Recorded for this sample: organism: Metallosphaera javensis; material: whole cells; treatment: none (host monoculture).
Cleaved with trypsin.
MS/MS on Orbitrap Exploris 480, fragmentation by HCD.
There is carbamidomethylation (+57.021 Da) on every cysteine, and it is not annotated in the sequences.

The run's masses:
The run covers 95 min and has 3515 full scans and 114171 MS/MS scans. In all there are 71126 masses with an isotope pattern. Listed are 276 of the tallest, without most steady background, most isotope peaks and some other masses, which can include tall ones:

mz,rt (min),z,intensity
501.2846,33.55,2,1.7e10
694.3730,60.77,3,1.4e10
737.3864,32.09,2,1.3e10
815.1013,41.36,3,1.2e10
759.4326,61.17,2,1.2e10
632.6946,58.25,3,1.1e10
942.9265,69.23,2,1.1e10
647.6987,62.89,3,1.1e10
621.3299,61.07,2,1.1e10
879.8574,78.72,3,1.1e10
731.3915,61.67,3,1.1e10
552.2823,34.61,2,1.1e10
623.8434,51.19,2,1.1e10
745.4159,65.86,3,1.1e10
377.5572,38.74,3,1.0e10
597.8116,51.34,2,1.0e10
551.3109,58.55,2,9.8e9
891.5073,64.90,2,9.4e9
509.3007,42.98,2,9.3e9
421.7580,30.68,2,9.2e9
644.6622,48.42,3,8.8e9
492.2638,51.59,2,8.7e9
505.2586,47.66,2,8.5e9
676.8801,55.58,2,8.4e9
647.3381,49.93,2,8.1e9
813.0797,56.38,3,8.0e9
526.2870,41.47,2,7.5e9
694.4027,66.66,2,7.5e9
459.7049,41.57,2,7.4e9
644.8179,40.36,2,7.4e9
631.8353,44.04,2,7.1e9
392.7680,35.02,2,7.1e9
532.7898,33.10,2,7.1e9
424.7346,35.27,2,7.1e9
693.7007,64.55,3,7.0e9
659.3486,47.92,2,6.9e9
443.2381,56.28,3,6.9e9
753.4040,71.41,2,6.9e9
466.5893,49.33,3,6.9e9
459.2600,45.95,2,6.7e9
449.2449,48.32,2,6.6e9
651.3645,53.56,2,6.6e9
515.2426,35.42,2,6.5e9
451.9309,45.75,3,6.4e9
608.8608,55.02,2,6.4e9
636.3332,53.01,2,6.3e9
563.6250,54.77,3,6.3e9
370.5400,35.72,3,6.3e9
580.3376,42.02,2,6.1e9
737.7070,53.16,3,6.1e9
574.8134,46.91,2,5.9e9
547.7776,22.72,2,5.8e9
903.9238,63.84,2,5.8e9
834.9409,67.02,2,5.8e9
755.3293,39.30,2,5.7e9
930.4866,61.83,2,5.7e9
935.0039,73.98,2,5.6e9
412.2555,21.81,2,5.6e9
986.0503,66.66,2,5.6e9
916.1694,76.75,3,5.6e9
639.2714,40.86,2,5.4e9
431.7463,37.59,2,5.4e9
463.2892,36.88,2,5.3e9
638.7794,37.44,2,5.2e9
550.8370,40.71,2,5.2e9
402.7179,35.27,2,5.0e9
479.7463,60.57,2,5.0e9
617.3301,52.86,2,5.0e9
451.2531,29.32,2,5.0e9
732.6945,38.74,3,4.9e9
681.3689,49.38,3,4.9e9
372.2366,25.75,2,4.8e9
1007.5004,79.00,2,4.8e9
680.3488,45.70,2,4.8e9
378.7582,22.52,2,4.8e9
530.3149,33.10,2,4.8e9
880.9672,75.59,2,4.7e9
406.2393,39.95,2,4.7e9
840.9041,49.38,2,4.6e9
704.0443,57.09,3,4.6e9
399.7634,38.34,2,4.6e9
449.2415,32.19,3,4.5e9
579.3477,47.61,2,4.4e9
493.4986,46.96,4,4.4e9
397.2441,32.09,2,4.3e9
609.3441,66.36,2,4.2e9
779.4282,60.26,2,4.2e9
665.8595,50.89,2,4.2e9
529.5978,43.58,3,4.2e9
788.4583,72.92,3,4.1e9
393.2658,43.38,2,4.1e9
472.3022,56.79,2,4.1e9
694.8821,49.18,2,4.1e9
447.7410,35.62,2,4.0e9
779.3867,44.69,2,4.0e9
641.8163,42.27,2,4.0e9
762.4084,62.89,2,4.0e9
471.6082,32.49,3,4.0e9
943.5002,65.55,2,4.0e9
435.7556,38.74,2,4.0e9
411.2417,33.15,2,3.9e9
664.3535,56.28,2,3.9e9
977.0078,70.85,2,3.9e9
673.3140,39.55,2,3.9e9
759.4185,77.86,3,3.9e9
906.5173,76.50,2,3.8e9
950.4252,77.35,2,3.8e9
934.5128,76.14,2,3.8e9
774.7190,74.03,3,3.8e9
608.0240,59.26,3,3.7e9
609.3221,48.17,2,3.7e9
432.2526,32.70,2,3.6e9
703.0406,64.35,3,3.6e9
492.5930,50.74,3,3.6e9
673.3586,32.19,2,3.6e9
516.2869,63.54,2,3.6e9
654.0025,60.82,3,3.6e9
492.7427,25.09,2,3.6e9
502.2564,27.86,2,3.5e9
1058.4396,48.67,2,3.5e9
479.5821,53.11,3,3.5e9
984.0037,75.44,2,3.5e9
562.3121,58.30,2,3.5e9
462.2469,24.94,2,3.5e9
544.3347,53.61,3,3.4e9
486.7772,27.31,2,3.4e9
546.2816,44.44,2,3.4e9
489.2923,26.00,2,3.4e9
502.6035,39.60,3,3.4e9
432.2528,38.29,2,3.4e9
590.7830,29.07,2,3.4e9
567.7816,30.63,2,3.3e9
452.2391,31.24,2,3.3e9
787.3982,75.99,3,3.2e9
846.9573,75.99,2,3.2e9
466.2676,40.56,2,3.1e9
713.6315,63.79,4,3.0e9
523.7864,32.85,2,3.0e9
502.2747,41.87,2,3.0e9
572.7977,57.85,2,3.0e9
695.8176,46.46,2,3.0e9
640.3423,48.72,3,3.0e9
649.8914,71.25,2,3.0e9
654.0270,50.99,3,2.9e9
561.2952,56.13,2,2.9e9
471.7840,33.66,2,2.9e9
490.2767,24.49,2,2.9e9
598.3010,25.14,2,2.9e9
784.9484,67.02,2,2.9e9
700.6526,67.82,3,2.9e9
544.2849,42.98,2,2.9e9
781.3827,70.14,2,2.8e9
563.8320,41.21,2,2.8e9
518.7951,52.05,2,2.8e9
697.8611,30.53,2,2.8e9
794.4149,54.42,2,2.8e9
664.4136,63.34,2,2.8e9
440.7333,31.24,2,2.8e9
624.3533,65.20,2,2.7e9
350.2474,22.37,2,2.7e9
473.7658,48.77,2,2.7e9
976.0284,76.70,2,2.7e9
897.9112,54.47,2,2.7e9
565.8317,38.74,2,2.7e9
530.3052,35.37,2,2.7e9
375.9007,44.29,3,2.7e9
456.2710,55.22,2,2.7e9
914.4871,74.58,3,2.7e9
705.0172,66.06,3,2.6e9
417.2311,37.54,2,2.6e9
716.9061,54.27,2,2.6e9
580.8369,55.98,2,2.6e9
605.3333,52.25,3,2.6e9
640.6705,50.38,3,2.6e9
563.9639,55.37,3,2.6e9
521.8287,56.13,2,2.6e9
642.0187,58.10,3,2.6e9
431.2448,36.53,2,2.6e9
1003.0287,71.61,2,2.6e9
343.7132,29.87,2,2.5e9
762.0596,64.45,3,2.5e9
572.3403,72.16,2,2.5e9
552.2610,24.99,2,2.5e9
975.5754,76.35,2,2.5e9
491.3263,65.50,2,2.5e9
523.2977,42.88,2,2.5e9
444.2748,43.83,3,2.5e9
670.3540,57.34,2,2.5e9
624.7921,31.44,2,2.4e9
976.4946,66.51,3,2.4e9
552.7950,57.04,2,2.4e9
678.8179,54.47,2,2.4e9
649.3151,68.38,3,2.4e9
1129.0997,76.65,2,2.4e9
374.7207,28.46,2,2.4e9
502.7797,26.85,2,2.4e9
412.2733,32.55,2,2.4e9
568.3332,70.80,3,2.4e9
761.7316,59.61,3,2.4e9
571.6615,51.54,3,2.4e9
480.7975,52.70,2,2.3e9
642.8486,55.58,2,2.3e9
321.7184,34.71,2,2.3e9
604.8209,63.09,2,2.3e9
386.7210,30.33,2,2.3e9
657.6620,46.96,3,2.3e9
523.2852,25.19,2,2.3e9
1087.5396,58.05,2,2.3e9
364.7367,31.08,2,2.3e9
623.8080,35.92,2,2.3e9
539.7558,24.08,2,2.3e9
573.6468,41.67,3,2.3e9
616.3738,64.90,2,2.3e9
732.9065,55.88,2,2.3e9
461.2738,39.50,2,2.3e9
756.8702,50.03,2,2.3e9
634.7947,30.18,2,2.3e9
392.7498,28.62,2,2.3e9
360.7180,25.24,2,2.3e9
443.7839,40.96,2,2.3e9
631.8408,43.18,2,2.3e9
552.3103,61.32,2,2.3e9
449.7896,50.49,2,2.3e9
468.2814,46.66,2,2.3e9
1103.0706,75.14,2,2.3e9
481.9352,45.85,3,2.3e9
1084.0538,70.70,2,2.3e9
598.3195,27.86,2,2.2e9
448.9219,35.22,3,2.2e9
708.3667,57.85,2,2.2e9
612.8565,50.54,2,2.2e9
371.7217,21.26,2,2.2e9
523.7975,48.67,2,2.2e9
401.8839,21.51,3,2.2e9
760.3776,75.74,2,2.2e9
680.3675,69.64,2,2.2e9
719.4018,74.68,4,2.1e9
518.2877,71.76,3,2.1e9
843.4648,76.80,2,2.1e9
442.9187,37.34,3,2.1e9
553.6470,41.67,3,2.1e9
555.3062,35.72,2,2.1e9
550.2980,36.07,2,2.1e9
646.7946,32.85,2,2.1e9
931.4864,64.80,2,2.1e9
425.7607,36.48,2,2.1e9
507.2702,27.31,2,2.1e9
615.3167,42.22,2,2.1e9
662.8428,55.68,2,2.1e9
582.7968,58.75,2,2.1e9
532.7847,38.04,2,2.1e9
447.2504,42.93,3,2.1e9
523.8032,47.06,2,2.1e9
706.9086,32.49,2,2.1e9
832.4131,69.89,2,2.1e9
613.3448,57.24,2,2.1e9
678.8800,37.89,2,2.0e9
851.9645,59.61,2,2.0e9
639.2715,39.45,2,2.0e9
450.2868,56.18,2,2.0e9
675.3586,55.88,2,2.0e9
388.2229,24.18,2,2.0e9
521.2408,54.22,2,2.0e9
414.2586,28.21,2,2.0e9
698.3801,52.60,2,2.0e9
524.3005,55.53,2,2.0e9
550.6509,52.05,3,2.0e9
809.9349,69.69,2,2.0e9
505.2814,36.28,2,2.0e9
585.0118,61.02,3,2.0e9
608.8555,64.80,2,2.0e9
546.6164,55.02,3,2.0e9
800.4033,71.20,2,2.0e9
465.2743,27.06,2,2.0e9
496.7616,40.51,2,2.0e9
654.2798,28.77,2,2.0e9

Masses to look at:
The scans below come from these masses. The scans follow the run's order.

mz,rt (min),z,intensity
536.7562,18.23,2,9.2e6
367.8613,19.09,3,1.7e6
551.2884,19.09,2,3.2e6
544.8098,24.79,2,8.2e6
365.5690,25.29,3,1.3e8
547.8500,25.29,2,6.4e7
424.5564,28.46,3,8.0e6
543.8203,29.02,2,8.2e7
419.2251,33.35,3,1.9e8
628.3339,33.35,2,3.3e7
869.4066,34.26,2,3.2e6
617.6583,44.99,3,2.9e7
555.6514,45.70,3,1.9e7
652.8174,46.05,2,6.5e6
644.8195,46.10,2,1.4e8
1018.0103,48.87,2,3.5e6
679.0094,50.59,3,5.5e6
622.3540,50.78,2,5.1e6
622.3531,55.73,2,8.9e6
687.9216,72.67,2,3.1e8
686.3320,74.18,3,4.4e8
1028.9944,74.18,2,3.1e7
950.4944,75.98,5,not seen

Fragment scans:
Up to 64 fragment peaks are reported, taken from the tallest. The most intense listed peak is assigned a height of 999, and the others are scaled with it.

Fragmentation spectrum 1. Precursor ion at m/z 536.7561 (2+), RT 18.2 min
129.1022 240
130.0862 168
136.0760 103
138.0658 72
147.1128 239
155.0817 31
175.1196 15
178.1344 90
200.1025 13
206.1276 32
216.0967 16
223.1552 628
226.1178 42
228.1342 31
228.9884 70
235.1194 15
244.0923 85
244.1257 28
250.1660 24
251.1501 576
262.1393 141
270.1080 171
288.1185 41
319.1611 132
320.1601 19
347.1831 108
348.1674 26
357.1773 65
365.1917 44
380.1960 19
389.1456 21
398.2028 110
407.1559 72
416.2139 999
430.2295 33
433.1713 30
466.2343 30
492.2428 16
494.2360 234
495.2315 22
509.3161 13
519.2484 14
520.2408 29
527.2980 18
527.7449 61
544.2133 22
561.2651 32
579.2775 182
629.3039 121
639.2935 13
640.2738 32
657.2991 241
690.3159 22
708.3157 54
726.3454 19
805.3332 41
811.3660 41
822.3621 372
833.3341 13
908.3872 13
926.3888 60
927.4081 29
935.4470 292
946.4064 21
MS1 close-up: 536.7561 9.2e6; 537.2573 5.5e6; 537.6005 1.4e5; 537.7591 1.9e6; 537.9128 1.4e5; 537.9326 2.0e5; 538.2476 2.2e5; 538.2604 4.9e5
Peptide candidates:
#1 HLNEYPGDK | high, 99%
Peaks accounted for: [(147.1128, "y1"), (262.1393, "y2"), (319.1611, "y3"), (416.2139, "y4"), (579.2775, "y5"), (708.3157, "y6"), (822.3621, "y7"), (935.4470, "y8"), (251.1501, "b2"), (365.1917, "b3"), (494.2360, "b4"), (657.2991, "b5"), (811.3660, "b7"), (129.1022, "y1-H2O"), (130.0862, "y1-NH3"), (244.1257, "y2-H2O"), (398.2028, "y4-H2O"), (561.2651, "y5-H2O"), (690.3159, "y6-H2O"), (805.3332, "y7-NH3"), (347.1831, "b3-H2O"), (348.1674, "b3-NH3"), (639.2935, "b5-H2O"), (640.2738, "b5-NH3"), (908.3872, "b8-H2O"), (223.1552, "a2"), (629.3039, "a5"), (155.0817, "internal PG"), (216.0967, "internal NE-CO"), (228.1342, "internal LN"), (244.0923, "internal NE"), (270.1080, "internal PGD"), (357.1773, "internal LNE"), (389.1456, "internal NEY-H2O"), (407.1559, "internal NEY"), (433.1713, "internal YPGD"), (520.2408, "internal LNEY"), (136.0760, "Y immonium")]

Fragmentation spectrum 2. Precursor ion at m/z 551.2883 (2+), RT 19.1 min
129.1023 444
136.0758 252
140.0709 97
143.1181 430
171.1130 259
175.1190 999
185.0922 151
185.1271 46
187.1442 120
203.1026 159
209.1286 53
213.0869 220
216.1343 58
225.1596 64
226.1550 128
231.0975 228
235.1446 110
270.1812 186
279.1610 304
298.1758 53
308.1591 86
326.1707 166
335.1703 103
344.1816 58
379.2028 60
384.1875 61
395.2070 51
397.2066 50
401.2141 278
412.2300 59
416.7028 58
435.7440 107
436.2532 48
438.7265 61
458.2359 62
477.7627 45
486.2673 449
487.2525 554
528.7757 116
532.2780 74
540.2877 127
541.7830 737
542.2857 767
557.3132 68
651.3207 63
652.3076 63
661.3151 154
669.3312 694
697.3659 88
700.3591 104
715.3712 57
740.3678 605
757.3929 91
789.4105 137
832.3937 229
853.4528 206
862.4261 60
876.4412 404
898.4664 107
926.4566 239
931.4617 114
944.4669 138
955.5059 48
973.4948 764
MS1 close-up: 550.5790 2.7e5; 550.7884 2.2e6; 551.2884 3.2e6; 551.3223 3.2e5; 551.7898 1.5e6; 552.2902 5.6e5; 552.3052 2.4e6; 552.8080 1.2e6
Peptide candidates:
#1 GIVYPNHSSK | fairly high, 90%
Peaks accounted for: [(458.2359, "y4"), (669.3312, "y6"), (335.1703, "y6(2+)"), (832.3937, "y7"), (416.7028, "y7(2+)"), (931.4617, "y8"), (171.1130, "b2"), (270.1812, "b3"), (129.1023, "y1-H2O"), (216.1343, "y2-H2O"), (651.3207, "y6-H2O"), (652.3076, "y6-NH3"), (143.1181, "a2"), (542.2857, "precursor-H2O(2+)"), (136.0758, "Y immonium")]

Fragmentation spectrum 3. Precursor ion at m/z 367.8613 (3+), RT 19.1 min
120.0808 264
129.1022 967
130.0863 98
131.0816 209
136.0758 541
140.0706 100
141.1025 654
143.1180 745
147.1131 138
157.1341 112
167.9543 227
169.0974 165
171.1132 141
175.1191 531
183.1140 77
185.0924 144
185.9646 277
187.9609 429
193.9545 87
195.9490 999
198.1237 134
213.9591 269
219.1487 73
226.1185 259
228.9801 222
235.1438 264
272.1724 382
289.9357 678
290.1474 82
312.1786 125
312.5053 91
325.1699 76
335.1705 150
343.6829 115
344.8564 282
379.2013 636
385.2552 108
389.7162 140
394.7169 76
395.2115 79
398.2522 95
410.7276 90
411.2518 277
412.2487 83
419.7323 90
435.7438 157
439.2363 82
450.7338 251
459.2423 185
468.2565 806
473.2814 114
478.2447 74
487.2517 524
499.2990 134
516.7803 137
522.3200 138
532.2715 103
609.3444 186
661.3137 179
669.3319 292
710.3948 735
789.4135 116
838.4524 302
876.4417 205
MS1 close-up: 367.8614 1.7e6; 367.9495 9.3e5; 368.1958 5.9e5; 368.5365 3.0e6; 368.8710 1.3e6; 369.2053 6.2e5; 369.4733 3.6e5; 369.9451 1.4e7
The same neutral mass as scan 2, at another charge and at about the same time. Recurring here: that scan's b2, y6 and y6(2+).
Peptide candidates:
#1 GIVYPNHSSK | fairly high, 90%
Peaks accounted for: [(147.1131, "y1"), (669.3319, "y6"), (335.1705, "y6(2+)"), (171.1132, "b2"), (129.1022, "y1-H2O"), (130.0863, "y1-NH3"), (143.1180, "a2"), (136.0758, "Y immonium")]

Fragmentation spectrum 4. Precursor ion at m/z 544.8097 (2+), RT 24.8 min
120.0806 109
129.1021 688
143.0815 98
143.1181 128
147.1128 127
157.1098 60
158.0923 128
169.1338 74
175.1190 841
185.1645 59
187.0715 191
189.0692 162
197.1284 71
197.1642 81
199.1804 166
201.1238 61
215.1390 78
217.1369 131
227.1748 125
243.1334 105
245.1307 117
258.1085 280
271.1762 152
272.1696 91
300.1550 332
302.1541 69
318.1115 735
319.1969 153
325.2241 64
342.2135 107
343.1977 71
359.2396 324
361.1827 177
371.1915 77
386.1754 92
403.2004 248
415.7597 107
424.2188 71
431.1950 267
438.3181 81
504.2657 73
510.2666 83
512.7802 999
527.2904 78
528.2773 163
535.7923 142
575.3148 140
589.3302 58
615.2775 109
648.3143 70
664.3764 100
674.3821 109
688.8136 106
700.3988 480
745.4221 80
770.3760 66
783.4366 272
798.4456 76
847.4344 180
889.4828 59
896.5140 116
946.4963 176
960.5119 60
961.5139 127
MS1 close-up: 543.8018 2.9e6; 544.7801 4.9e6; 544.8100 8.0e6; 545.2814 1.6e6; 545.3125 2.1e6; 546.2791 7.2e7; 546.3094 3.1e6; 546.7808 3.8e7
Peptide candidates:
#1 KIM[Oxidation]PSEVLR | fairly high, 85%
Peaks accounted for: [(175.1190, "y1"), (700.3988, "y6"), (847.4344, "y7"), (424.2188, "y7(2+)"), (960.5119, "y8"), (157.1098, "y1-H2O"), (158.0923, "y1-NH3"), (271.1762, "y2-NH3"), (783.4366, "y7-CH4SO"), (896.5140, "y8-CH4SO"), (325.2241, "b3-CH4SO")]

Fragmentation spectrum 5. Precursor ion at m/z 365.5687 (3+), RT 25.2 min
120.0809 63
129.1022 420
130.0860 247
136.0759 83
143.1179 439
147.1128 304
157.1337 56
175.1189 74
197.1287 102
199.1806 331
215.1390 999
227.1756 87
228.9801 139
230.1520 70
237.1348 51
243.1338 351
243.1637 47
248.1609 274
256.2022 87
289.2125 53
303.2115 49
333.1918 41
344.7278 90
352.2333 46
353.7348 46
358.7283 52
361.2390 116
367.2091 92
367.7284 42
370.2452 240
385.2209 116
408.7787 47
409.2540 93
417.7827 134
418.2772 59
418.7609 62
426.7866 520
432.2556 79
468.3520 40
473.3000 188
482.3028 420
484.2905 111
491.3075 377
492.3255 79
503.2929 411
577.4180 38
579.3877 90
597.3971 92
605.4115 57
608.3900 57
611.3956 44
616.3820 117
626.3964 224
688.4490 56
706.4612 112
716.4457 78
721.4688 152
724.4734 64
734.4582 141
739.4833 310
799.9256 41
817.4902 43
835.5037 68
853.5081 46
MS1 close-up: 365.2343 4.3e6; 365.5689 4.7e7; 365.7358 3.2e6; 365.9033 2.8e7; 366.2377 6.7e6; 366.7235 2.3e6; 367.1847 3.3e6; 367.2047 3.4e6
Peptide candidates:
#1 LEILK[Methyl]VHTK | fairly high, 90%
Peaks accounted for: [(147.1128, "y1"), (248.1609, "y2"), (385.2209, "y3"), (484.2905, "y4"), (626.3964, "y5"), (739.4833, "y6"), (370.2452, "y6(2+)"), (426.7866, "y7(2+)"), (491.3075, "y8(2+)"), (243.1338, "b2"), (129.1022, "y1-H2O"), (130.0860, "y1-NH3"), (230.1520, "y2-H2O"), (367.2091, "y3-H2O"), (608.3900, "y5-H2O"), (721.4688, "y6-H2O"), (361.2390, "y6-H2O(2+)"), (417.7827, "y7-H2O(2+)"), (418.2772, "y7-NH3(2+)"), (482.3028, "y8-H2O(2+)"), (215.1390, "a2"), (199.1806, "internal IL-CO"), (227.1756, "internal IL"), (237.1348, "internal VH"), (256.2022, "internal LK[Methyl]"), (468.3520, "internal ILK[Methyl]V"), (492.3255, "internal LK[Methyl]VH")]

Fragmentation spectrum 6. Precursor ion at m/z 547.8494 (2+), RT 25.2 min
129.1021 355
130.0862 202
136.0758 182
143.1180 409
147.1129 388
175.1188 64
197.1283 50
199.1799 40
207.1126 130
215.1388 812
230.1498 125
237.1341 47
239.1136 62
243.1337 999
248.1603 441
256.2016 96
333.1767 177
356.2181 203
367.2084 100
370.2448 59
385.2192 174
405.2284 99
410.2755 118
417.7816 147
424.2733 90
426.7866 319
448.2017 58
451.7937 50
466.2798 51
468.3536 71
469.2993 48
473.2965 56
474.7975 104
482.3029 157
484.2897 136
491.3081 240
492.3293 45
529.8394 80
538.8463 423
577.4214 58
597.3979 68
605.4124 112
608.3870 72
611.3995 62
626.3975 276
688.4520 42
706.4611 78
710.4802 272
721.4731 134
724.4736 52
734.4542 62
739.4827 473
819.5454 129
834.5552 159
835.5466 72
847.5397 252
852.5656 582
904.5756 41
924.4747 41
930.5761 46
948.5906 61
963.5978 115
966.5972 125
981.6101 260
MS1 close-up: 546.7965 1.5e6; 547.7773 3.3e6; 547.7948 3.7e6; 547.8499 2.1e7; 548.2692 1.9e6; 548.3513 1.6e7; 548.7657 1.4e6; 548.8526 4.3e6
Same neutral mass as scan 5, in a different charge state and at about the same time. The peaks in common include that scan's y2, y3, y4, y5, y6, y6(2+), y7(2+) and y8(2+).
Peptide candidates:
#1 LEILK[Methyl]VHTK | fairly high, 90%
Peaks accounted for: [(147.1129, "y1"), (248.1603, "y2"), (385.2192, "y3"), (484.2897, "y4"), (626.3975, "y5"), (739.4827, "y6"), (370.2448, "y6(2+)"), (852.5656, "y7"), (426.7866, "y7(2+)"), (981.6101, "y8"), (491.3081, "y8(2+)"), (243.1337, "b2"), (356.2181, "b3"), (469.2993, "b4"), (710.4802, "b6"), (847.5397, "b7"), (424.2733, "b7(2+)"), (948.5906, "b8"), (474.7975, "b8(2+)"), (129.1021, "y1-H2O"), (130.0862, "y1-NH3"), (230.1498, "y2-H2O"), (367.2084, "y3-H2O"), (466.2798, "y4-H2O"), (608.3870, "y5-H2O"), (721.4731, "y6-H2O"), (834.5552, "y7-H2O"), (835.5466, "y7-NH3"), (417.7816, "y7-H2O(2+)"), (963.5978, "y8-H2O"), (482.3029, "y8-H2O(2+)"), (930.5761, "b8-H2O"), (215.1388, "a2"), (819.5454, "a7"), (538.8463, "precursor-H2O(2+)"), (237.1341, "internal VH"), (239.1136, "internal HT"), (256.2016, "internal LK[Methyl]"), (468.3536, "internal ILK[Methyl]V"), (492.3293, "internal LK[Methyl]VH")]

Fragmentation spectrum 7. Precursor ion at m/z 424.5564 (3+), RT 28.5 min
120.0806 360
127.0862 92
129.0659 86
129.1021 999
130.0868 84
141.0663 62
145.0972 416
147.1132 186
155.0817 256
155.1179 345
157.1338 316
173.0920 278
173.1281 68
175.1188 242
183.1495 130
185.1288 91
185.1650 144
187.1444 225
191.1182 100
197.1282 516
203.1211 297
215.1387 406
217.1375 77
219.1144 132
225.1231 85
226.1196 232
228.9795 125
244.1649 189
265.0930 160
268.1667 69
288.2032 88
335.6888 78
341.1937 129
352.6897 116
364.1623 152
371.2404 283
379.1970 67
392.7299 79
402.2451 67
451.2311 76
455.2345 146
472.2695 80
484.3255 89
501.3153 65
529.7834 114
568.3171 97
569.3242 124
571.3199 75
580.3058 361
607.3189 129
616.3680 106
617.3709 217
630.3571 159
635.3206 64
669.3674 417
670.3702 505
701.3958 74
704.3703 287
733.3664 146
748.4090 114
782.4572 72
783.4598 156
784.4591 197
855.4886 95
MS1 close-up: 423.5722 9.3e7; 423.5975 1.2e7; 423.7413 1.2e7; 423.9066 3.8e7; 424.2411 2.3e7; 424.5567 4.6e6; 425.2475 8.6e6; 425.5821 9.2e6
Peptide candidates:
#1 M[Oxidation]VIAHPGVFER | fairly high, 90%
Peaks accounted for: [(175.1188, "y1"), (451.2311, "y3"), (226.1196, "y3(2+)"), (607.3189, "y5"), (704.3703, "y6"), (352.6897, "y6(2+)"), (219.1144, "a2"), (120.0806, "F immonium")]

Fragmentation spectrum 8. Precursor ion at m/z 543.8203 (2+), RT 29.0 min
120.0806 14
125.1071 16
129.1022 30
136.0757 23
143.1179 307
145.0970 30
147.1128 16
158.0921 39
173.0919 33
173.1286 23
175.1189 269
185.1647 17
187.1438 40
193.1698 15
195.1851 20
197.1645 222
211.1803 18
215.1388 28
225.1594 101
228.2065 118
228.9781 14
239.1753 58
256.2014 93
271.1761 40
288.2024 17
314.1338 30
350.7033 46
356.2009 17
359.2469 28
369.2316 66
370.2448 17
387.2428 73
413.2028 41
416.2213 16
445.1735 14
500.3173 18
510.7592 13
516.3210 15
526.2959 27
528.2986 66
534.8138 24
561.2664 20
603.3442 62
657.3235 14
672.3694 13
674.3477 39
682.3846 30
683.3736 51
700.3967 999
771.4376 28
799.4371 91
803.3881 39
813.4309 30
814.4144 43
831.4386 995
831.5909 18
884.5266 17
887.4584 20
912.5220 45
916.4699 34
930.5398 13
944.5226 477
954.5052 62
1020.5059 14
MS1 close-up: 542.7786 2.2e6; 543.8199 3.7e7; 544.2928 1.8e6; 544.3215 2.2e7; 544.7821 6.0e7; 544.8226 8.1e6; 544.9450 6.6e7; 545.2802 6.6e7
Peptide candidates:
#1 K[Methyl]IMPSEVLR | fairly high, 90%
Peaks accounted for: [(175.1189, "y1"), (288.2024, "y2"), (603.3442, "y5"), (700.3967, "y6"), (350.7033, "y6(2+)"), (831.4386, "y7"), (416.2213, "y7(2+)"), (944.5226, "y8"), (256.2014, "b2"), (387.2428, "b3"), (799.4371, "b7"), (912.5220, "b8"), (158.0921, "y1-NH3"), (271.1761, "y2-NH3"), (370.2448, "y3-NH3"), (682.3846, "y6-H2O"), (683.3736, "y6-NH3"), (813.4309, "y7-H2O"), (814.4144, "y7-NH3"), (239.1753, "b2-NH3"), (369.2316, "b3-H2O"), (228.2065, "a2"), (359.2469, "a3"), (771.4376, "a7"), (884.5266, "a8"), (534.8138, "precursor-H2O(2+)"), (314.1338, "internal PSE"), (413.2028, "internal PSEV"), (445.1735, "internal MPSE")]

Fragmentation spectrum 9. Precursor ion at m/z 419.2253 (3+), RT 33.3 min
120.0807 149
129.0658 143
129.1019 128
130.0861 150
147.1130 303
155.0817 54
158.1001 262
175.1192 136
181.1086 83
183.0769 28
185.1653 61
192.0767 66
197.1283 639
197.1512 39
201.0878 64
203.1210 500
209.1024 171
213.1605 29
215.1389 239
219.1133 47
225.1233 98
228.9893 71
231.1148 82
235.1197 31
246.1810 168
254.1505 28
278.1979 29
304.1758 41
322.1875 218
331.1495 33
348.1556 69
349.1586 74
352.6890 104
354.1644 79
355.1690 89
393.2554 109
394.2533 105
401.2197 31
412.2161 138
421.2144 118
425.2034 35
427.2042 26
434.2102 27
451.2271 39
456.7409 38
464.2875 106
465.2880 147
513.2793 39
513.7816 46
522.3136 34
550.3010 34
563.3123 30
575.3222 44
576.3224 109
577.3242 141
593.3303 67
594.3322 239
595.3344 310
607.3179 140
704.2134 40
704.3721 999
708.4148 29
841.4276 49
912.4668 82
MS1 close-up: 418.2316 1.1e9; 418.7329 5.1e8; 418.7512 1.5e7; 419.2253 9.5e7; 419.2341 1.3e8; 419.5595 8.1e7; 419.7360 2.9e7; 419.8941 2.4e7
Relative to scan 7, the neutral mass is about 15.99 Da lighter. Shared peaks include scan 7's y1, y3, y5, y6 and y6(2+).
Peptide candidates:
#1 MVIAHPGVFER | high, 98%
Peaks accounted for: [(175.1192, "y1"), (451.2271, "y3"), (550.3010, "y4"), (607.3179, "y5"), (704.3721, "y6"), (352.6890, "y6(2+)"), (841.4276, "y7"), (421.2144, "y7(2+)"), (912.4668, "y8"), (456.7409, "y8(2+)"), (513.2793, "y9(2+)"), (231.1148, "b2"), (434.2102, "y3-NH3"), (412.2161, "y7-H2O(2+)"), (203.1210, "a2"), (254.1505, "internal PGV"), (322.1875, "internal IAH"), (401.2197, "internal PGVF"), (120.0807, "F immonium"), (513.7816, "y9(2+) 13C")]

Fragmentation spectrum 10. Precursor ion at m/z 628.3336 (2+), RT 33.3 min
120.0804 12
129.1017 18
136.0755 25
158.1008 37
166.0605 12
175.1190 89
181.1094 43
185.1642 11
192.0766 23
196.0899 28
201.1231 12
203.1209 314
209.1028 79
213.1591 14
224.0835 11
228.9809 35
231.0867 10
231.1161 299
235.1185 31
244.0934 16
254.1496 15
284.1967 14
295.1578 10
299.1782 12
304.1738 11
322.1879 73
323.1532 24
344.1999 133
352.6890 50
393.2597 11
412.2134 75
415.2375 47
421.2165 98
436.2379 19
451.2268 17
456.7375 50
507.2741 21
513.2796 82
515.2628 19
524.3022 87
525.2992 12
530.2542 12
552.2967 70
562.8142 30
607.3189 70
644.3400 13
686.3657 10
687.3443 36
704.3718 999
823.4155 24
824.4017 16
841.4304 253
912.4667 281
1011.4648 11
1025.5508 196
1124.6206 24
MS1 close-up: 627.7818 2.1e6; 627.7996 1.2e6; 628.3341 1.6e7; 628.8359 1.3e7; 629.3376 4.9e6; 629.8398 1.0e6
Same neutral mass as scan 9, at another charge and at about the same time. Recurring here: that scan's y5, y6, y6(2+), y7, y7(2+), y8, y8(2+) and y9(2+).
Peptide candidates:
#1 MVIAHPGVFER | high, 98%
Peaks accounted for: [(175.1190, "y1"), (451.2268, "y3"), (607.3189, "y5"), (704.3718, "y6"), (352.6890, "y6(2+)"), (841.4304, "y7"), (421.2165, "y7(2+)"), (912.4667, "y8"), (456.7375, "y8(2+)"), (1025.5508, "y9"), (513.2796, "y9(2+)"), (1124.6206, "y10"), (562.8142, "y10(2+)"), (231.1161, "b2"), (344.1999, "b3"), (415.2375, "b4"), (552.2967, "b5"), (295.1578, "y5-H2O(2+)"), (686.3657, "y6-H2O"), (687.3443, "y6-NH3"), (823.4155, "y7-H2O"), (824.4017, "y7-NH3"), (412.2134, "y7-H2O(2+)"), (203.1209, "a2"), (524.3022, "a5"), (181.1094, "internal AH-CO"), (185.1642, "internal VI-CO"), (209.1028, "internal AH"), (213.1591, "internal VI"), (235.1185, "internal HP"), (254.1496, "internal PGV"), (284.1967, "internal VIA"), (322.1879, "internal IAH"), (120.0804, "F immonium")]

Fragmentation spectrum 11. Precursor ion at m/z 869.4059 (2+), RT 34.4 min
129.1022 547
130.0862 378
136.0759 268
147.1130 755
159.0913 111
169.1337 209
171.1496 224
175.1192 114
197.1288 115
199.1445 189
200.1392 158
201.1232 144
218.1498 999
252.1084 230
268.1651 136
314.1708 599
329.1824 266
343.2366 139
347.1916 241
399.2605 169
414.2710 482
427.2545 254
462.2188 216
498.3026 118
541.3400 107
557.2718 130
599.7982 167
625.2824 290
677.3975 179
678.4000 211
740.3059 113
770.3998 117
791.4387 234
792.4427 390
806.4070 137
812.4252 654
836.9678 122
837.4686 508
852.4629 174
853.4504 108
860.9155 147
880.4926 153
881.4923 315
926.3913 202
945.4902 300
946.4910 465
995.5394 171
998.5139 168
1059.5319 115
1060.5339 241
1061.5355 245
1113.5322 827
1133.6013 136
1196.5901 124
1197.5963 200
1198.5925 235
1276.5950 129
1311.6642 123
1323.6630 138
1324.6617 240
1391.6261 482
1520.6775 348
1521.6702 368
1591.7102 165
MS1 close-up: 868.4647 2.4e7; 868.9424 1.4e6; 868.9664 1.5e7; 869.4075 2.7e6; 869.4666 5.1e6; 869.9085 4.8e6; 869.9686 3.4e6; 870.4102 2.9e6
Peptide candidates:
#1 ILRDQADWDYDEAK | high, 99%
Peaks accounted for: [(147.1130, "y1"), (218.1498, "y2"), (347.1916, "y3"), (462.2188, "y4"), (625.2824, "y5"), (740.3059, "y6"), (926.3913, "y7"), (498.3026, "b4"), (812.4252, "b7"), (998.5139, "b8"), (1113.5322, "b9"), (557.2718, "b9(2+)"), (1276.5950, "b10"), (1391.6261, "b11"), (1520.6775, "b12"), (1591.7102, "b13"), (129.1022, "y1-H2O"), (130.0862, "y1-NH3"), (200.1392, "y2-H2O"), (201.1232, "y2-NH3"), (329.1824, "y3-H2O"), (136.0759, "Y immonium"), (159.0913, "W immonium"), (1521.6702, "b12 13C")]

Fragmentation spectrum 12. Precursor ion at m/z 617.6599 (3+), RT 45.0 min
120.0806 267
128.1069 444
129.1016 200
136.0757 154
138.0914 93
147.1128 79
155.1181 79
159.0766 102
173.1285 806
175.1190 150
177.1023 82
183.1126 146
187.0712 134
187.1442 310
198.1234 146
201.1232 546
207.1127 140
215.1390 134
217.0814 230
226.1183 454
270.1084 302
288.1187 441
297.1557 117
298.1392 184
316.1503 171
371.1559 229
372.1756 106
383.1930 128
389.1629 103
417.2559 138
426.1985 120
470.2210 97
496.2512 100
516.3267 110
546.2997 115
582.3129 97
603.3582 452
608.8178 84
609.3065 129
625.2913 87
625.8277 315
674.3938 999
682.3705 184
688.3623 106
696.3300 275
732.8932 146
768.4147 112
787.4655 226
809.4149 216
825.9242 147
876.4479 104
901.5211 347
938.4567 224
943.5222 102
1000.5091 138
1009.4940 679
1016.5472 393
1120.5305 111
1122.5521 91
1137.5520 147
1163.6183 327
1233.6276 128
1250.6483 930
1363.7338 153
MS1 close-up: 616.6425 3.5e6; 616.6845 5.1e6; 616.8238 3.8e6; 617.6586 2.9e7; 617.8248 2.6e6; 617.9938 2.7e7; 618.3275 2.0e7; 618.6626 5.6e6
Peptide candidates:
#1 VTDATISFDNIASVNRK | high, 99%
Peaks accounted for: [(147.1128, "y1"), (417.2559, "y3"), (516.3267, "y4"), (603.3582, "y5"), (674.3938, "y6"), (901.5211, "y8"), (1016.5472, "y9"), (1163.6183, "y10"), (582.3129, "y10(2+)"), (1250.6483, "y11"), (625.8277, "y11(2+)"), (1363.7338, "y12"), (682.3705, "y12(2+)"), (732.8932, "y13(2+)"), (768.4147, "y14(2+)"), (825.9242, "y15(2+)"), (876.4479, "y16(2+)"), (201.1232, "b2"), (316.1503, "b3"), (129.1016, "y1-H2O"), (1233.6276, "y11-NH3"), (183.1126, "b2-H2O"), (298.1392, "b3-H2O"), (470.2210, "b5-H2O"), (173.1285, "a2"), (159.0766, "internal AS"), (187.0712, "internal DA"), (187.1442, "internal TI-CO"), (215.1390, "internal TI"), (217.0814, "internal TD"), (270.1084, "internal TDA-H2O"), (288.1187, "internal TDA"), (120.0806, "F immonium")]

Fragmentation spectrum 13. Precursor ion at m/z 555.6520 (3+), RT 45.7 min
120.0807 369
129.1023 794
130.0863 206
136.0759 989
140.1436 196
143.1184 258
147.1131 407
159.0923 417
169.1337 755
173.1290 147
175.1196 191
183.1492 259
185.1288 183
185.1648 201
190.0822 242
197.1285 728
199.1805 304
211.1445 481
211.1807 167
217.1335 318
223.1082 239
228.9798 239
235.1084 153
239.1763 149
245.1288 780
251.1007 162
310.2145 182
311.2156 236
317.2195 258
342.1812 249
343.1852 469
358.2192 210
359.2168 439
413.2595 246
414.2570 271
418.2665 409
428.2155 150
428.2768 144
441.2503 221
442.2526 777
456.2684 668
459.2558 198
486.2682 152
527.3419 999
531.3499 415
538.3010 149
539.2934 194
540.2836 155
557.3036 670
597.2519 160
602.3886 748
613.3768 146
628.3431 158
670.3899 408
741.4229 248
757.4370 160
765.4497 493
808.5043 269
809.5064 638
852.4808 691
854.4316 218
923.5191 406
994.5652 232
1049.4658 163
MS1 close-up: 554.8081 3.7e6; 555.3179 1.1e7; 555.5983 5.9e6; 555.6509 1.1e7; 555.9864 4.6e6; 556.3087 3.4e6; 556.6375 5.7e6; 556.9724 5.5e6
Peptide candidates:
#1 AKNTAAIAASYALTGLK picked at isotope +1 | high, 99%
Peaks accounted for: [(147.1131, "y1"), (317.2195, "y3"), (418.2665, "y4"), (531.3499, "y5"), (602.3886, "y6"), (765.4497, "y7"), (852.4808, "y8"), (923.5191, "y9"), (994.5652, "y10"), (486.2682, "b5"), (557.3036, "b6"), (670.3899, "b7"), (741.4229, "b8"), (129.1023, "y1-H2O"), (130.0863, "y1-NH3"), (539.2934, "b6-H2O"), (540.2836, "b6-NH3"), (441.2503, "b10-H2O(2+)"), (136.0759, "Y immonium")]

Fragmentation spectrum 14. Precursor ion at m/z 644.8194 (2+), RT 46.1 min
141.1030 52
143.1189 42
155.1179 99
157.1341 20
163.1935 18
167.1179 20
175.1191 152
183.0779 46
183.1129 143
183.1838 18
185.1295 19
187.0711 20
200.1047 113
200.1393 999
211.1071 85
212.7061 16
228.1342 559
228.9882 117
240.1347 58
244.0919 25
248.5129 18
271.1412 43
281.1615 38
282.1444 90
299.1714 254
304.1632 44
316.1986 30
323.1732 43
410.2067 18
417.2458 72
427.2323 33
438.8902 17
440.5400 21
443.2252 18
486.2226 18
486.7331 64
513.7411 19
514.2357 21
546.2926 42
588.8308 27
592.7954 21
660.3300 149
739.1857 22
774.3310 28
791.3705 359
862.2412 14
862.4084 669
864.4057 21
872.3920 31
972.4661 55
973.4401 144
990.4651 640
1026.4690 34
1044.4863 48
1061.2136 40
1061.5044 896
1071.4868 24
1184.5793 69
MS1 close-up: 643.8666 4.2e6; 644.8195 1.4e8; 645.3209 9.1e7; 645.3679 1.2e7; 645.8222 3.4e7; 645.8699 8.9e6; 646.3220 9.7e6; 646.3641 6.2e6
Peptide candidates:
#1 NLAQAMNELER | high, 99%
Peaks accounted for: [(175.1191, "y1"), (304.1632, "y2"), (417.2458, "y3"), (546.2926, "y4"), (660.3300, "y5"), (791.3705, "y6"), (862.4084, "y7"), (990.4651, "y8"), (1061.5044, "y9"), (228.1342, "b2"), (299.1714, "b3"), (427.2323, "b4"), (872.3920, "b8"), (973.4401, "y8-NH3"), (486.7331, "y8-H2O(2+)"), (1044.4863, "y9-NH3"), (211.1071, "b2-NH3"), (281.1615, "b3-H2O"), (282.1444, "b3-NH3"), (410.2067, "b4-NH3"), (200.1393, "a2"), (157.1341, "internal LA-CO"), (185.1295, "internal LA"), (200.1047, "internal AQ"), (244.0919, "internal NE"), (271.1412, "internal AQA"), (486.2226, "internal NELE")]

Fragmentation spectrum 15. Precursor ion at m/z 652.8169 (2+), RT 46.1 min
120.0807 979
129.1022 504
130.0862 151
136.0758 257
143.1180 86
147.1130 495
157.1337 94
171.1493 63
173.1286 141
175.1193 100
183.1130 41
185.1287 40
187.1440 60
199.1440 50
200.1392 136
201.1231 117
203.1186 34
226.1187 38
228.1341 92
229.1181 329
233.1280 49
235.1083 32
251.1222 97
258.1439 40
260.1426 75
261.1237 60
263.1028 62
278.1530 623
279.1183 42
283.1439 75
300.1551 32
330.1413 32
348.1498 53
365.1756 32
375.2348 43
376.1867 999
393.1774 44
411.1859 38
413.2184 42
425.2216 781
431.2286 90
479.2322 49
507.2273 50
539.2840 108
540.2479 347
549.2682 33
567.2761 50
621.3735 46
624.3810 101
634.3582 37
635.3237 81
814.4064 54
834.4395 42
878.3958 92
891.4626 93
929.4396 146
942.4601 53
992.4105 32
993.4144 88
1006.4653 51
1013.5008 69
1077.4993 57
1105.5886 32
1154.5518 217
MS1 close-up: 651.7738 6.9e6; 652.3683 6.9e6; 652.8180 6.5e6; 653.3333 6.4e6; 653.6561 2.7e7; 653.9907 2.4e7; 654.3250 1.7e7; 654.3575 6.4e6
Against scan 14, the neutral mass is about 16.00 Da heavier. Recurring here: scan 14's b2 and y1. Shifted by that mass: that scan's y7 to 878.3958, y8 to 1006.4653, y9 to 1077.4993.
Peptide candidates:
#1 NLAQAM[Oxidation]NELER | fairly high, 90%
Peaks accounted for: [(175.1193, "y1"), (878.3958, "y7"), (1006.4653, "y8"), (1077.4993, "y9"), (228.1341, "b2"), (814.4064, "y7-CH4SO"), (942.4601, "y8-CH4SO"), (1013.5008, "y9-CH4SO"), (200.1392, "a2")]

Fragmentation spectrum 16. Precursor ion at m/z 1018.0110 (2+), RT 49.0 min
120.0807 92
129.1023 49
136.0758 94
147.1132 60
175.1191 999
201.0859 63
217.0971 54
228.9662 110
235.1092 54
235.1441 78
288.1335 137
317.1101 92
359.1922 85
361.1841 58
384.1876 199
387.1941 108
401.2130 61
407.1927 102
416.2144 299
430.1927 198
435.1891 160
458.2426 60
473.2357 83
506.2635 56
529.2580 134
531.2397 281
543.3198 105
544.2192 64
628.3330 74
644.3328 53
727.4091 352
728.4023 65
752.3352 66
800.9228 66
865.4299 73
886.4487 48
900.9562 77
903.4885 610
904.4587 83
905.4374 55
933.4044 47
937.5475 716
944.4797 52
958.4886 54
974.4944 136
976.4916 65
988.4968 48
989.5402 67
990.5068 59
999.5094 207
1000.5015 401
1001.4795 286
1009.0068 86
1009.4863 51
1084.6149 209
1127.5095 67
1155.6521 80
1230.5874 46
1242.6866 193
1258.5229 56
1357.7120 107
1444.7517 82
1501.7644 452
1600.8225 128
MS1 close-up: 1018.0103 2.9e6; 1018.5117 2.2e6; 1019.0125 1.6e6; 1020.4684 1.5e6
Peptide candidates:
#1 FSAEVGSDSAFPLPSPK[Methyl]ER | medium, 65%
#2 FSAEVGSDSAFPLPSPKE[Methyl]R | very low, 20%
Too few site-determining ions to place the modification firmly.
Peaks accounted for (first sequence): [(175.1191, "y1"), (543.3198, "y4"), (727.4091, "y6"), (937.5475, "y8"), (1084.6149, "y9"), (1155.6521, "y10"), (1242.6866, "y11"), (1357.7120, "y12"), (1444.7517, "y13"), (1501.7644, "y14"), (1600.8225, "y15"), (800.9228, "y15(2+)"), (865.4299, "y16(2+)"), (900.9562, "y17(2+)"), (944.4797, "y18(2+)"), (235.1092, "b2"), (435.1891, "b4"), (217.0971, "b2-H2O"), (288.1335, "b3-H2O"), (933.4044, "b10-H2O"), (407.1927, "a4"), (1009.0068, "precursor-H2O(2+)"), (1009.4863, "precursor-NH3(2+)"), (201.0859, "internal AE"), (120.0807, "F immonium")]

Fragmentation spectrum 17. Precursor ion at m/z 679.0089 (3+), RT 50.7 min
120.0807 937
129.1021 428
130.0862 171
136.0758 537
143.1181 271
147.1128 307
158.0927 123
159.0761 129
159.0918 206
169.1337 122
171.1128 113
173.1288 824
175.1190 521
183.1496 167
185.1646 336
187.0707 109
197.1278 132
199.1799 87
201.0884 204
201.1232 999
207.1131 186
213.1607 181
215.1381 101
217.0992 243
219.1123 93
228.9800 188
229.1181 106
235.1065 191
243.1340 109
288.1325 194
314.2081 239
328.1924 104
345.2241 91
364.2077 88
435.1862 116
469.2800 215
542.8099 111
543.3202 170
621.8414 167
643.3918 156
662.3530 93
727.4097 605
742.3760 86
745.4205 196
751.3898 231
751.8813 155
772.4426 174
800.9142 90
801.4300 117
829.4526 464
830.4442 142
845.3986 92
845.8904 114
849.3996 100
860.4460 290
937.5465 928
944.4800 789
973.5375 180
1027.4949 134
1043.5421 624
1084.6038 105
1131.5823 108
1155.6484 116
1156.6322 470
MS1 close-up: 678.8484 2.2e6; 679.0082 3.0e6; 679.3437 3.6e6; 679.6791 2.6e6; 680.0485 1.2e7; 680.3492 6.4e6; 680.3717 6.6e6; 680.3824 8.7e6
Peptide candidates:
#1 FSAEVGSDSAFPLPSPK[Methyl]ER | medium, 65%
#2 FSAEVGSDSAFPLPSPKE[Methyl]R | very low, 20%
Too few site-determining ions to place the modification firmly.
Peaks accounted for (first sequence): [(175.1190, "y1"), (543.3202, "y4"), (727.4097, "y6"), (364.2077, "y6(2+)"), (937.5465, "y8"), (469.2800, "y8(2+)"), (1084.6038, "y9"), (542.8099, "y9(2+)"), (1155.6484, "y10"), (621.8414, "y11(2+)"), (751.3898, "y14(2+)"), (800.9142, "y15(2+)"), (944.4800, "y18(2+)"), (235.1065, "b2"), (435.1862, "b4"), (158.0927, "y1-NH3"), (742.3760, "y14-H2O(2+)"), (217.0992, "b2-H2O"), (288.1325, "b3-H2O"), (207.1131, "a2"), (120.0807, "F immonium")]

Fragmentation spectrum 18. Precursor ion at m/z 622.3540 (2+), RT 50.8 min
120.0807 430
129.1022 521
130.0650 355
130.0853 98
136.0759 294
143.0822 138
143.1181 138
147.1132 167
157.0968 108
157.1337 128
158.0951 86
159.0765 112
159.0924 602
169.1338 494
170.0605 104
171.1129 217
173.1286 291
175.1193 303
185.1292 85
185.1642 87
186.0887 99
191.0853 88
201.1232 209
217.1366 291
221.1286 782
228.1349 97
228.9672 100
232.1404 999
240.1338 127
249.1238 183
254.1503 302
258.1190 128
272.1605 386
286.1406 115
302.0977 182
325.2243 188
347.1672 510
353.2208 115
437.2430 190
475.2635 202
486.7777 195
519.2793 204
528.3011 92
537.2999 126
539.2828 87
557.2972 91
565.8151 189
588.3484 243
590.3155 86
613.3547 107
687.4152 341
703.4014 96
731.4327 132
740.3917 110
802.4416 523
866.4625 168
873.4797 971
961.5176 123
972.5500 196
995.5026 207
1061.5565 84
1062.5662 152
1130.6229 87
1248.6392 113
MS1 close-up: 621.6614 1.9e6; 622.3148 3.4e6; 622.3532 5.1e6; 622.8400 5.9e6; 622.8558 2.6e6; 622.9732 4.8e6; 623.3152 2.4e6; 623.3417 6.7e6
Peptide candidates:
#1 LGTVADVIKDGR | high, 99%
Peaks accounted for: [(175.1193, "y1"), (232.1404, "y2"), (347.1672, "y3"), (475.2635, "y4"), (588.3484, "y5"), (687.4152, "y6"), (802.4416, "y7"), (873.4797, "y8"), (437.2430, "y8(2+)"), (972.5500, "y9"), (486.7777, "y9(2+)"), (537.2999, "y10(2+)"), (1130.6229, "y11"), (565.8151, "y11(2+)"), (171.1129, "b2"), (272.1605, "b3"), (557.2972, "b6"), (158.0951, "y1-NH3"), (528.3011, "y10-H2O(2+)"), (254.1503, "b3-H2O"), (353.2208, "b4-H2O"), (539.2828, "b6-H2O"), (143.1181, "a2"), (613.3547, "precursor-H2O(2+)"), (159.0765, "internal GT"), (173.1286, "internal TV-CO"), (201.1232, "internal TV"), (286.1406, "internal VAD")]

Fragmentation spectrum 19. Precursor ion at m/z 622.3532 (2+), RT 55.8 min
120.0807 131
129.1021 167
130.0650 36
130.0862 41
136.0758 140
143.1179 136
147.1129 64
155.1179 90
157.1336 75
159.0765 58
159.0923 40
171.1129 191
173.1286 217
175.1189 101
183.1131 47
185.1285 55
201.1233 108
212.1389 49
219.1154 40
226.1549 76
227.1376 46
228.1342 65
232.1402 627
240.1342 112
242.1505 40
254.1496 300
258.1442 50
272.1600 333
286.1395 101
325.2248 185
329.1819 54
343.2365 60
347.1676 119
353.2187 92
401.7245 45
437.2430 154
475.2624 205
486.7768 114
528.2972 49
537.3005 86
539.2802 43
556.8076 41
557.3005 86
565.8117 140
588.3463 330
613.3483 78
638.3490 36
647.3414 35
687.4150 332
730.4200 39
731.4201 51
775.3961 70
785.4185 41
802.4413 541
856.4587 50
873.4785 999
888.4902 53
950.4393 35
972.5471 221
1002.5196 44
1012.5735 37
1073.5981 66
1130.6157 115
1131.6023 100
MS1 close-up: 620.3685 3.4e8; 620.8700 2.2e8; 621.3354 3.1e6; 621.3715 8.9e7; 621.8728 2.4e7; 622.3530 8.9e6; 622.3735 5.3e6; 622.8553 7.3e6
The same precursor as scan 18, but 5 min later. Recurring here: that scan's y7, y8, y8(2+), y9, y9(2+), y10(2+), y11 and y11(2+).
Peptide candidates:
#1 LGTVADVIKDGR | high, 99%
Peaks accounted for: [(175.1189, "y1"), (232.1402, "y2"), (347.1676, "y3"), (475.2624, "y4"), (588.3463, "y5"), (687.4150, "y6"), (802.4413, "y7"), (401.7245, "y7(2+)"), (873.4785, "y8"), (437.2430, "y8(2+)"), (972.5471, "y9"), (486.7768, "y9(2+)"), (1073.5981, "y10"), (537.3005, "y10(2+)"), (1130.6157, "y11"), (565.8117, "y11(2+)"), (171.1129, "b2"), (272.1600, "b3"), (1012.5735, "b10"), (785.4185, "y7-NH3"), (856.4587, "y8-NH3"), (528.2972, "y10-H2O(2+)"), (556.8076, "y11-H2O(2+)"), (254.1496, "b3-H2O"), (353.2187, "b4-H2O"), (539.2802, "b6-H2O"), (638.3490, "b7-H2O"), (143.1179, "a2"), (613.3483, "precursor-H2O(2+)"), (159.0765, "internal GT"), (173.1286, "internal TV-CO"), (183.1131, "internal TV-H2O"), (201.1233, "internal TV"), (240.1342, "internal GTV-H2O"), (258.1442, "internal GTV"), (286.1395, "internal VAD"), (329.1819, "internal GTVA")]

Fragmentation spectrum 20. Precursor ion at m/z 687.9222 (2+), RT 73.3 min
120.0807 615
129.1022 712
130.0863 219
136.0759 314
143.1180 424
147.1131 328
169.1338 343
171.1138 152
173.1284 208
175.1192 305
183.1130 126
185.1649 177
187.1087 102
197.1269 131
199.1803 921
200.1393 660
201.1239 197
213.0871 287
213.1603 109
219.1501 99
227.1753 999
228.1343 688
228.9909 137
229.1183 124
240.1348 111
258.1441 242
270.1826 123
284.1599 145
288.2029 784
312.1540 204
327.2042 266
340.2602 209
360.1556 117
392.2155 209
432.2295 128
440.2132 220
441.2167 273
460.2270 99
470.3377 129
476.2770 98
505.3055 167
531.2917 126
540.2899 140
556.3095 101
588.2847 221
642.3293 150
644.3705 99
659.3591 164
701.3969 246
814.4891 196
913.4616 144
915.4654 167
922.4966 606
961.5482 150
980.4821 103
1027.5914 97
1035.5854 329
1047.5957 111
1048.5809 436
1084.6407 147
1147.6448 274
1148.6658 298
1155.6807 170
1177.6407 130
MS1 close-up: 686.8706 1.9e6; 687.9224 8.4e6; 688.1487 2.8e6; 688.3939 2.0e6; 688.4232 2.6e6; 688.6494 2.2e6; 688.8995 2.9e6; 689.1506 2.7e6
Peptide candidates:
#1 LLLIGNFVLTSGK | high, 99%
Peaks accounted for: [(147.1131, "y1"), (392.2155, "y4"), (505.3055, "y5"), (922.4966, "y9"), (1035.5854, "y10"), (1148.6658, "y11"), (227.1753, "b2"), (340.2602, "b3"), (129.1022, "y1-H2O"), (130.0863, "y1-NH3"), (187.1087, "y2-NH3"), (199.1803, "a2"), (120.0807, "F immonium")]

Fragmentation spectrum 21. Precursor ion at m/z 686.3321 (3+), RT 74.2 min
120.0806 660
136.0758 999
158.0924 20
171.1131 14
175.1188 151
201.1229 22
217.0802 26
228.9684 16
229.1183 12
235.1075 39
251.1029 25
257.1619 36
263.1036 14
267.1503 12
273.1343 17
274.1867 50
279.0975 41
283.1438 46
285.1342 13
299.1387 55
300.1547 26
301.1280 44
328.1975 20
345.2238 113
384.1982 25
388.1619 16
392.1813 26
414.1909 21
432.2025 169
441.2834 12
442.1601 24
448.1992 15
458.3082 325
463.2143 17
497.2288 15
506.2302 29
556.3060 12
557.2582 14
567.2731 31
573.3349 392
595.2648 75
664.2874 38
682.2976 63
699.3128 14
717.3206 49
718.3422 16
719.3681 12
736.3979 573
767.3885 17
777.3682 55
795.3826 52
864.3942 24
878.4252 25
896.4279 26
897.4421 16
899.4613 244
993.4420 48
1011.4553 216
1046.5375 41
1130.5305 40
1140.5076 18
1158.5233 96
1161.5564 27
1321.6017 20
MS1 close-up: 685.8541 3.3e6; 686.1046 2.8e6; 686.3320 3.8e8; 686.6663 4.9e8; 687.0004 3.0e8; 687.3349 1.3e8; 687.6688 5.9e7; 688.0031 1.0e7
Peptide candidates:
#1 FFHYSLTDFYYDLAVR | high, 99%
Peaks accounted for: [(175.1188, "y1"), (274.1867, "y2"), (345.2238, "y3"), (458.3082, "y4"), (573.3349, "y5"), (736.3979, "y6"), (899.4613, "y7"), (1046.5375, "y8"), (1161.5564, "y9"), (432.2025, "b3"), (595.2648, "b4"), (682.2976, "b5"), (795.3826, "b6"), (896.4279, "b7"), (1011.4553, "b8"), (506.2302, "b8(2+)"), (1158.5233, "b9"), (158.0924, "y1-NH3"), (257.1619, "y2-NH3"), (328.1975, "y3-NH3"), (441.2834, "y4-NH3"), (556.3060, "y5-NH3"), (719.3681, "y6-NH3"), (414.1909, "b3-H2O"), (664.2874, "b5-H2O"), (777.3682, "b6-H2O"), (878.4252, "b7-H2O"), (993.4420, "b8-H2O"), (497.2288, "b8-H2O(2+)"), (1140.5076, "b9-H2O"), (267.1503, "a2"), (567.2731, "a4"), (767.3885, "a6"), (1130.5305, "a9"), (171.1131, "internal AV"), (201.1229, "internal SL"), (217.0802, "internal TD"), (229.1183, "internal DL"), (235.1075, "internal DF-CO"), (251.1029, "internal YS"), (263.1036, "internal DF"), (273.1343, "internal HY-CO"), (279.0975, "internal YD"), (285.1342, "internal FH"), (300.1547, "internal DLA"), (301.1280, "internal HY"), (388.1619, "internal HYS"), (392.1813, "internal YDL"), (442.1601, "internal YYD"), (448.1992, "internal FHY"), (120.0806, "F immonium"), (136.0758, "Y immonium")]

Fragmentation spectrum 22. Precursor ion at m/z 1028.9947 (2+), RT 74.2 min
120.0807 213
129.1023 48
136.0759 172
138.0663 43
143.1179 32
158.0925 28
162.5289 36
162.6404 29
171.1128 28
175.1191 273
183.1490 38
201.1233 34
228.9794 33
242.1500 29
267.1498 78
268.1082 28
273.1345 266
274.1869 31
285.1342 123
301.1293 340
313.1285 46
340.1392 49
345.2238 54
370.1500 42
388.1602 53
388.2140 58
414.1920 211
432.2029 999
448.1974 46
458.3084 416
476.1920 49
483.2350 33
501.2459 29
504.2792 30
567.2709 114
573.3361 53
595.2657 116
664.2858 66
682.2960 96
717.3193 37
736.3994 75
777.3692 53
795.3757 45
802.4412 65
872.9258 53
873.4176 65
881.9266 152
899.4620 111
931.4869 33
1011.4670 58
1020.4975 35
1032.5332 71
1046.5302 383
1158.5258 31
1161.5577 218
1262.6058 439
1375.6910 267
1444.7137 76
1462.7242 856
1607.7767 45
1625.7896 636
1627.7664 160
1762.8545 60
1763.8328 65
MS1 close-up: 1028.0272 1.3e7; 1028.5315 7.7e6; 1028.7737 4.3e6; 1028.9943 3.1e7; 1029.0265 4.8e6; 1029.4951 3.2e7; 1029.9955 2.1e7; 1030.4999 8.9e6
The same neutral mass as scan 21, in a different charge state and at about the same time. Shared peaks include that scan's y2, y3, y4, y5, y6, y7, y8 and y9.
Peptide candidates:
#1 FFHYSLTDFYYDLAVR | high, 99%
Peaks accounted for: [(175.1191, "y1"), (274.1869, "y2"), (345.2238, "y3"), (458.3084, "y4"), (573.3361, "y5"), (736.3994, "y6"), (899.4620, "y7"), (1046.5302, "y8"), (1161.5577, "y9"), (1262.6058, "y10"), (1375.6910, "y11"), (1462.7242, "y12"), (1625.7896, "y13"), (1762.8545, "y14"), (881.9266, "y14(2+)"), (432.2029, "b3"), (595.2657, "b4"), (682.2960, "b5"), (795.3757, "b6"), (1158.5258, "b9"), (158.0925, "y1-NH3"), (1444.7137, "y12-H2O"), (1607.7767, "y13-H2O"), (872.9258, "y14-H2O(2+)"), (873.4176, "y14-NH3(2+)"), (414.1920, "b3-H2O"), (664.2858, "b5-H2O"), (777.3692, "b6-H2O"), (267.1498, "a2"), (567.2709, "a4"), (143.1179, "internal AV-CO"), (171.1128, "internal AV"), (201.1233, "internal SL"), (273.1345, "internal HY-CO"), (285.1342, "internal FH"), (301.1293, "internal HY"), (370.1500, "internal HYS-H2O"), (388.1602, "internal HYS"), (448.1974, "internal FHY"), (501.2459, "internal HYSL"), (120.0807, "F immonium"), (136.0759, "Y immonium")]
Looks chimeric with: KGSITQM[Oxidation]PILTMPNDDITHPIPDLTGYITEGQITLDR (4+), giving y4 504.2792, y7 802.4412, y8 931.4869, y9 1032.5332

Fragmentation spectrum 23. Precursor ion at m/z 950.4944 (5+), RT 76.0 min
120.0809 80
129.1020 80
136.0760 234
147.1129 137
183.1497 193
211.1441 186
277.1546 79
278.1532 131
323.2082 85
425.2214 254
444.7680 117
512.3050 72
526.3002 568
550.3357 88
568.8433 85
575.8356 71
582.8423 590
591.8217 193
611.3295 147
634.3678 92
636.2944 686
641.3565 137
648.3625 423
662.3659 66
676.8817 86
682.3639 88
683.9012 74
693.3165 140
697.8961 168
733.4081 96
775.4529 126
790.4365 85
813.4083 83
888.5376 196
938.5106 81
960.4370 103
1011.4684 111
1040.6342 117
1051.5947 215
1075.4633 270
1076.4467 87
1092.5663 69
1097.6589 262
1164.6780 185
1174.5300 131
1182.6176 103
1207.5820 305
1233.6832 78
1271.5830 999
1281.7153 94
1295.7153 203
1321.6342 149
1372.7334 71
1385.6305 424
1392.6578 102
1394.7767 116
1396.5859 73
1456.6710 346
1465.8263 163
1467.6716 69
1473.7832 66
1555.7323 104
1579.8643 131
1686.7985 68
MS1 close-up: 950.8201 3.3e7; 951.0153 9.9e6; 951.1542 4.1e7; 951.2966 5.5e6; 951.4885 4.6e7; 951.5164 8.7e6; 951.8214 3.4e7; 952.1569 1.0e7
Peptide candidates: unidentified

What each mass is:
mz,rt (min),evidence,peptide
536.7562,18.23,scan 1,HLNEYPGDK
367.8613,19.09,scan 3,GIVYPNHSSK
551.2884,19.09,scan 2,GIVYPNHSSK
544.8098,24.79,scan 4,KIM[Oxidation]PSEVLR
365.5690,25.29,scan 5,LEILK[Methyl]VHTK
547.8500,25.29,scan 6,LEILK[Methyl]VHTK
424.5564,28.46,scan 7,M[Oxidation]VIAHPGVFER
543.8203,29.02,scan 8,K[Methyl]IMPSEVLR
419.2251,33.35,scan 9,MVIAHPGVFER
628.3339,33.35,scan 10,MVIAHPGVFER
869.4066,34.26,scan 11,ILRDQADWDYDEAK
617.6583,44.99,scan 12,VTDATISFDNIASVNRK
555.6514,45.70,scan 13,AKNTAAIAASYALTGLK picked at isotope +1
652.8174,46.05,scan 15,NLAQAM[Oxidation]NELER
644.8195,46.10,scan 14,NLAQAMNELER
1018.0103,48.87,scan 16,FSAEVGSDSAFPLPSPK[Methyl]ER (site uncertain)
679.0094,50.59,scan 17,FSAEVGSDSAFPLPSPK[Methyl]ER (site uncertain)
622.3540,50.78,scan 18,LGTVADVIKDGR
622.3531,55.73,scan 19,LGTVADVIKDGR
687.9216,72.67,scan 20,LLLIGNFVLTSGK
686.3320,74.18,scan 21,FFHYSLTDFYYDLAVR
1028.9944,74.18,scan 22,FFHYSLTDFYYDLAVR
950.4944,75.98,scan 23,unlabelled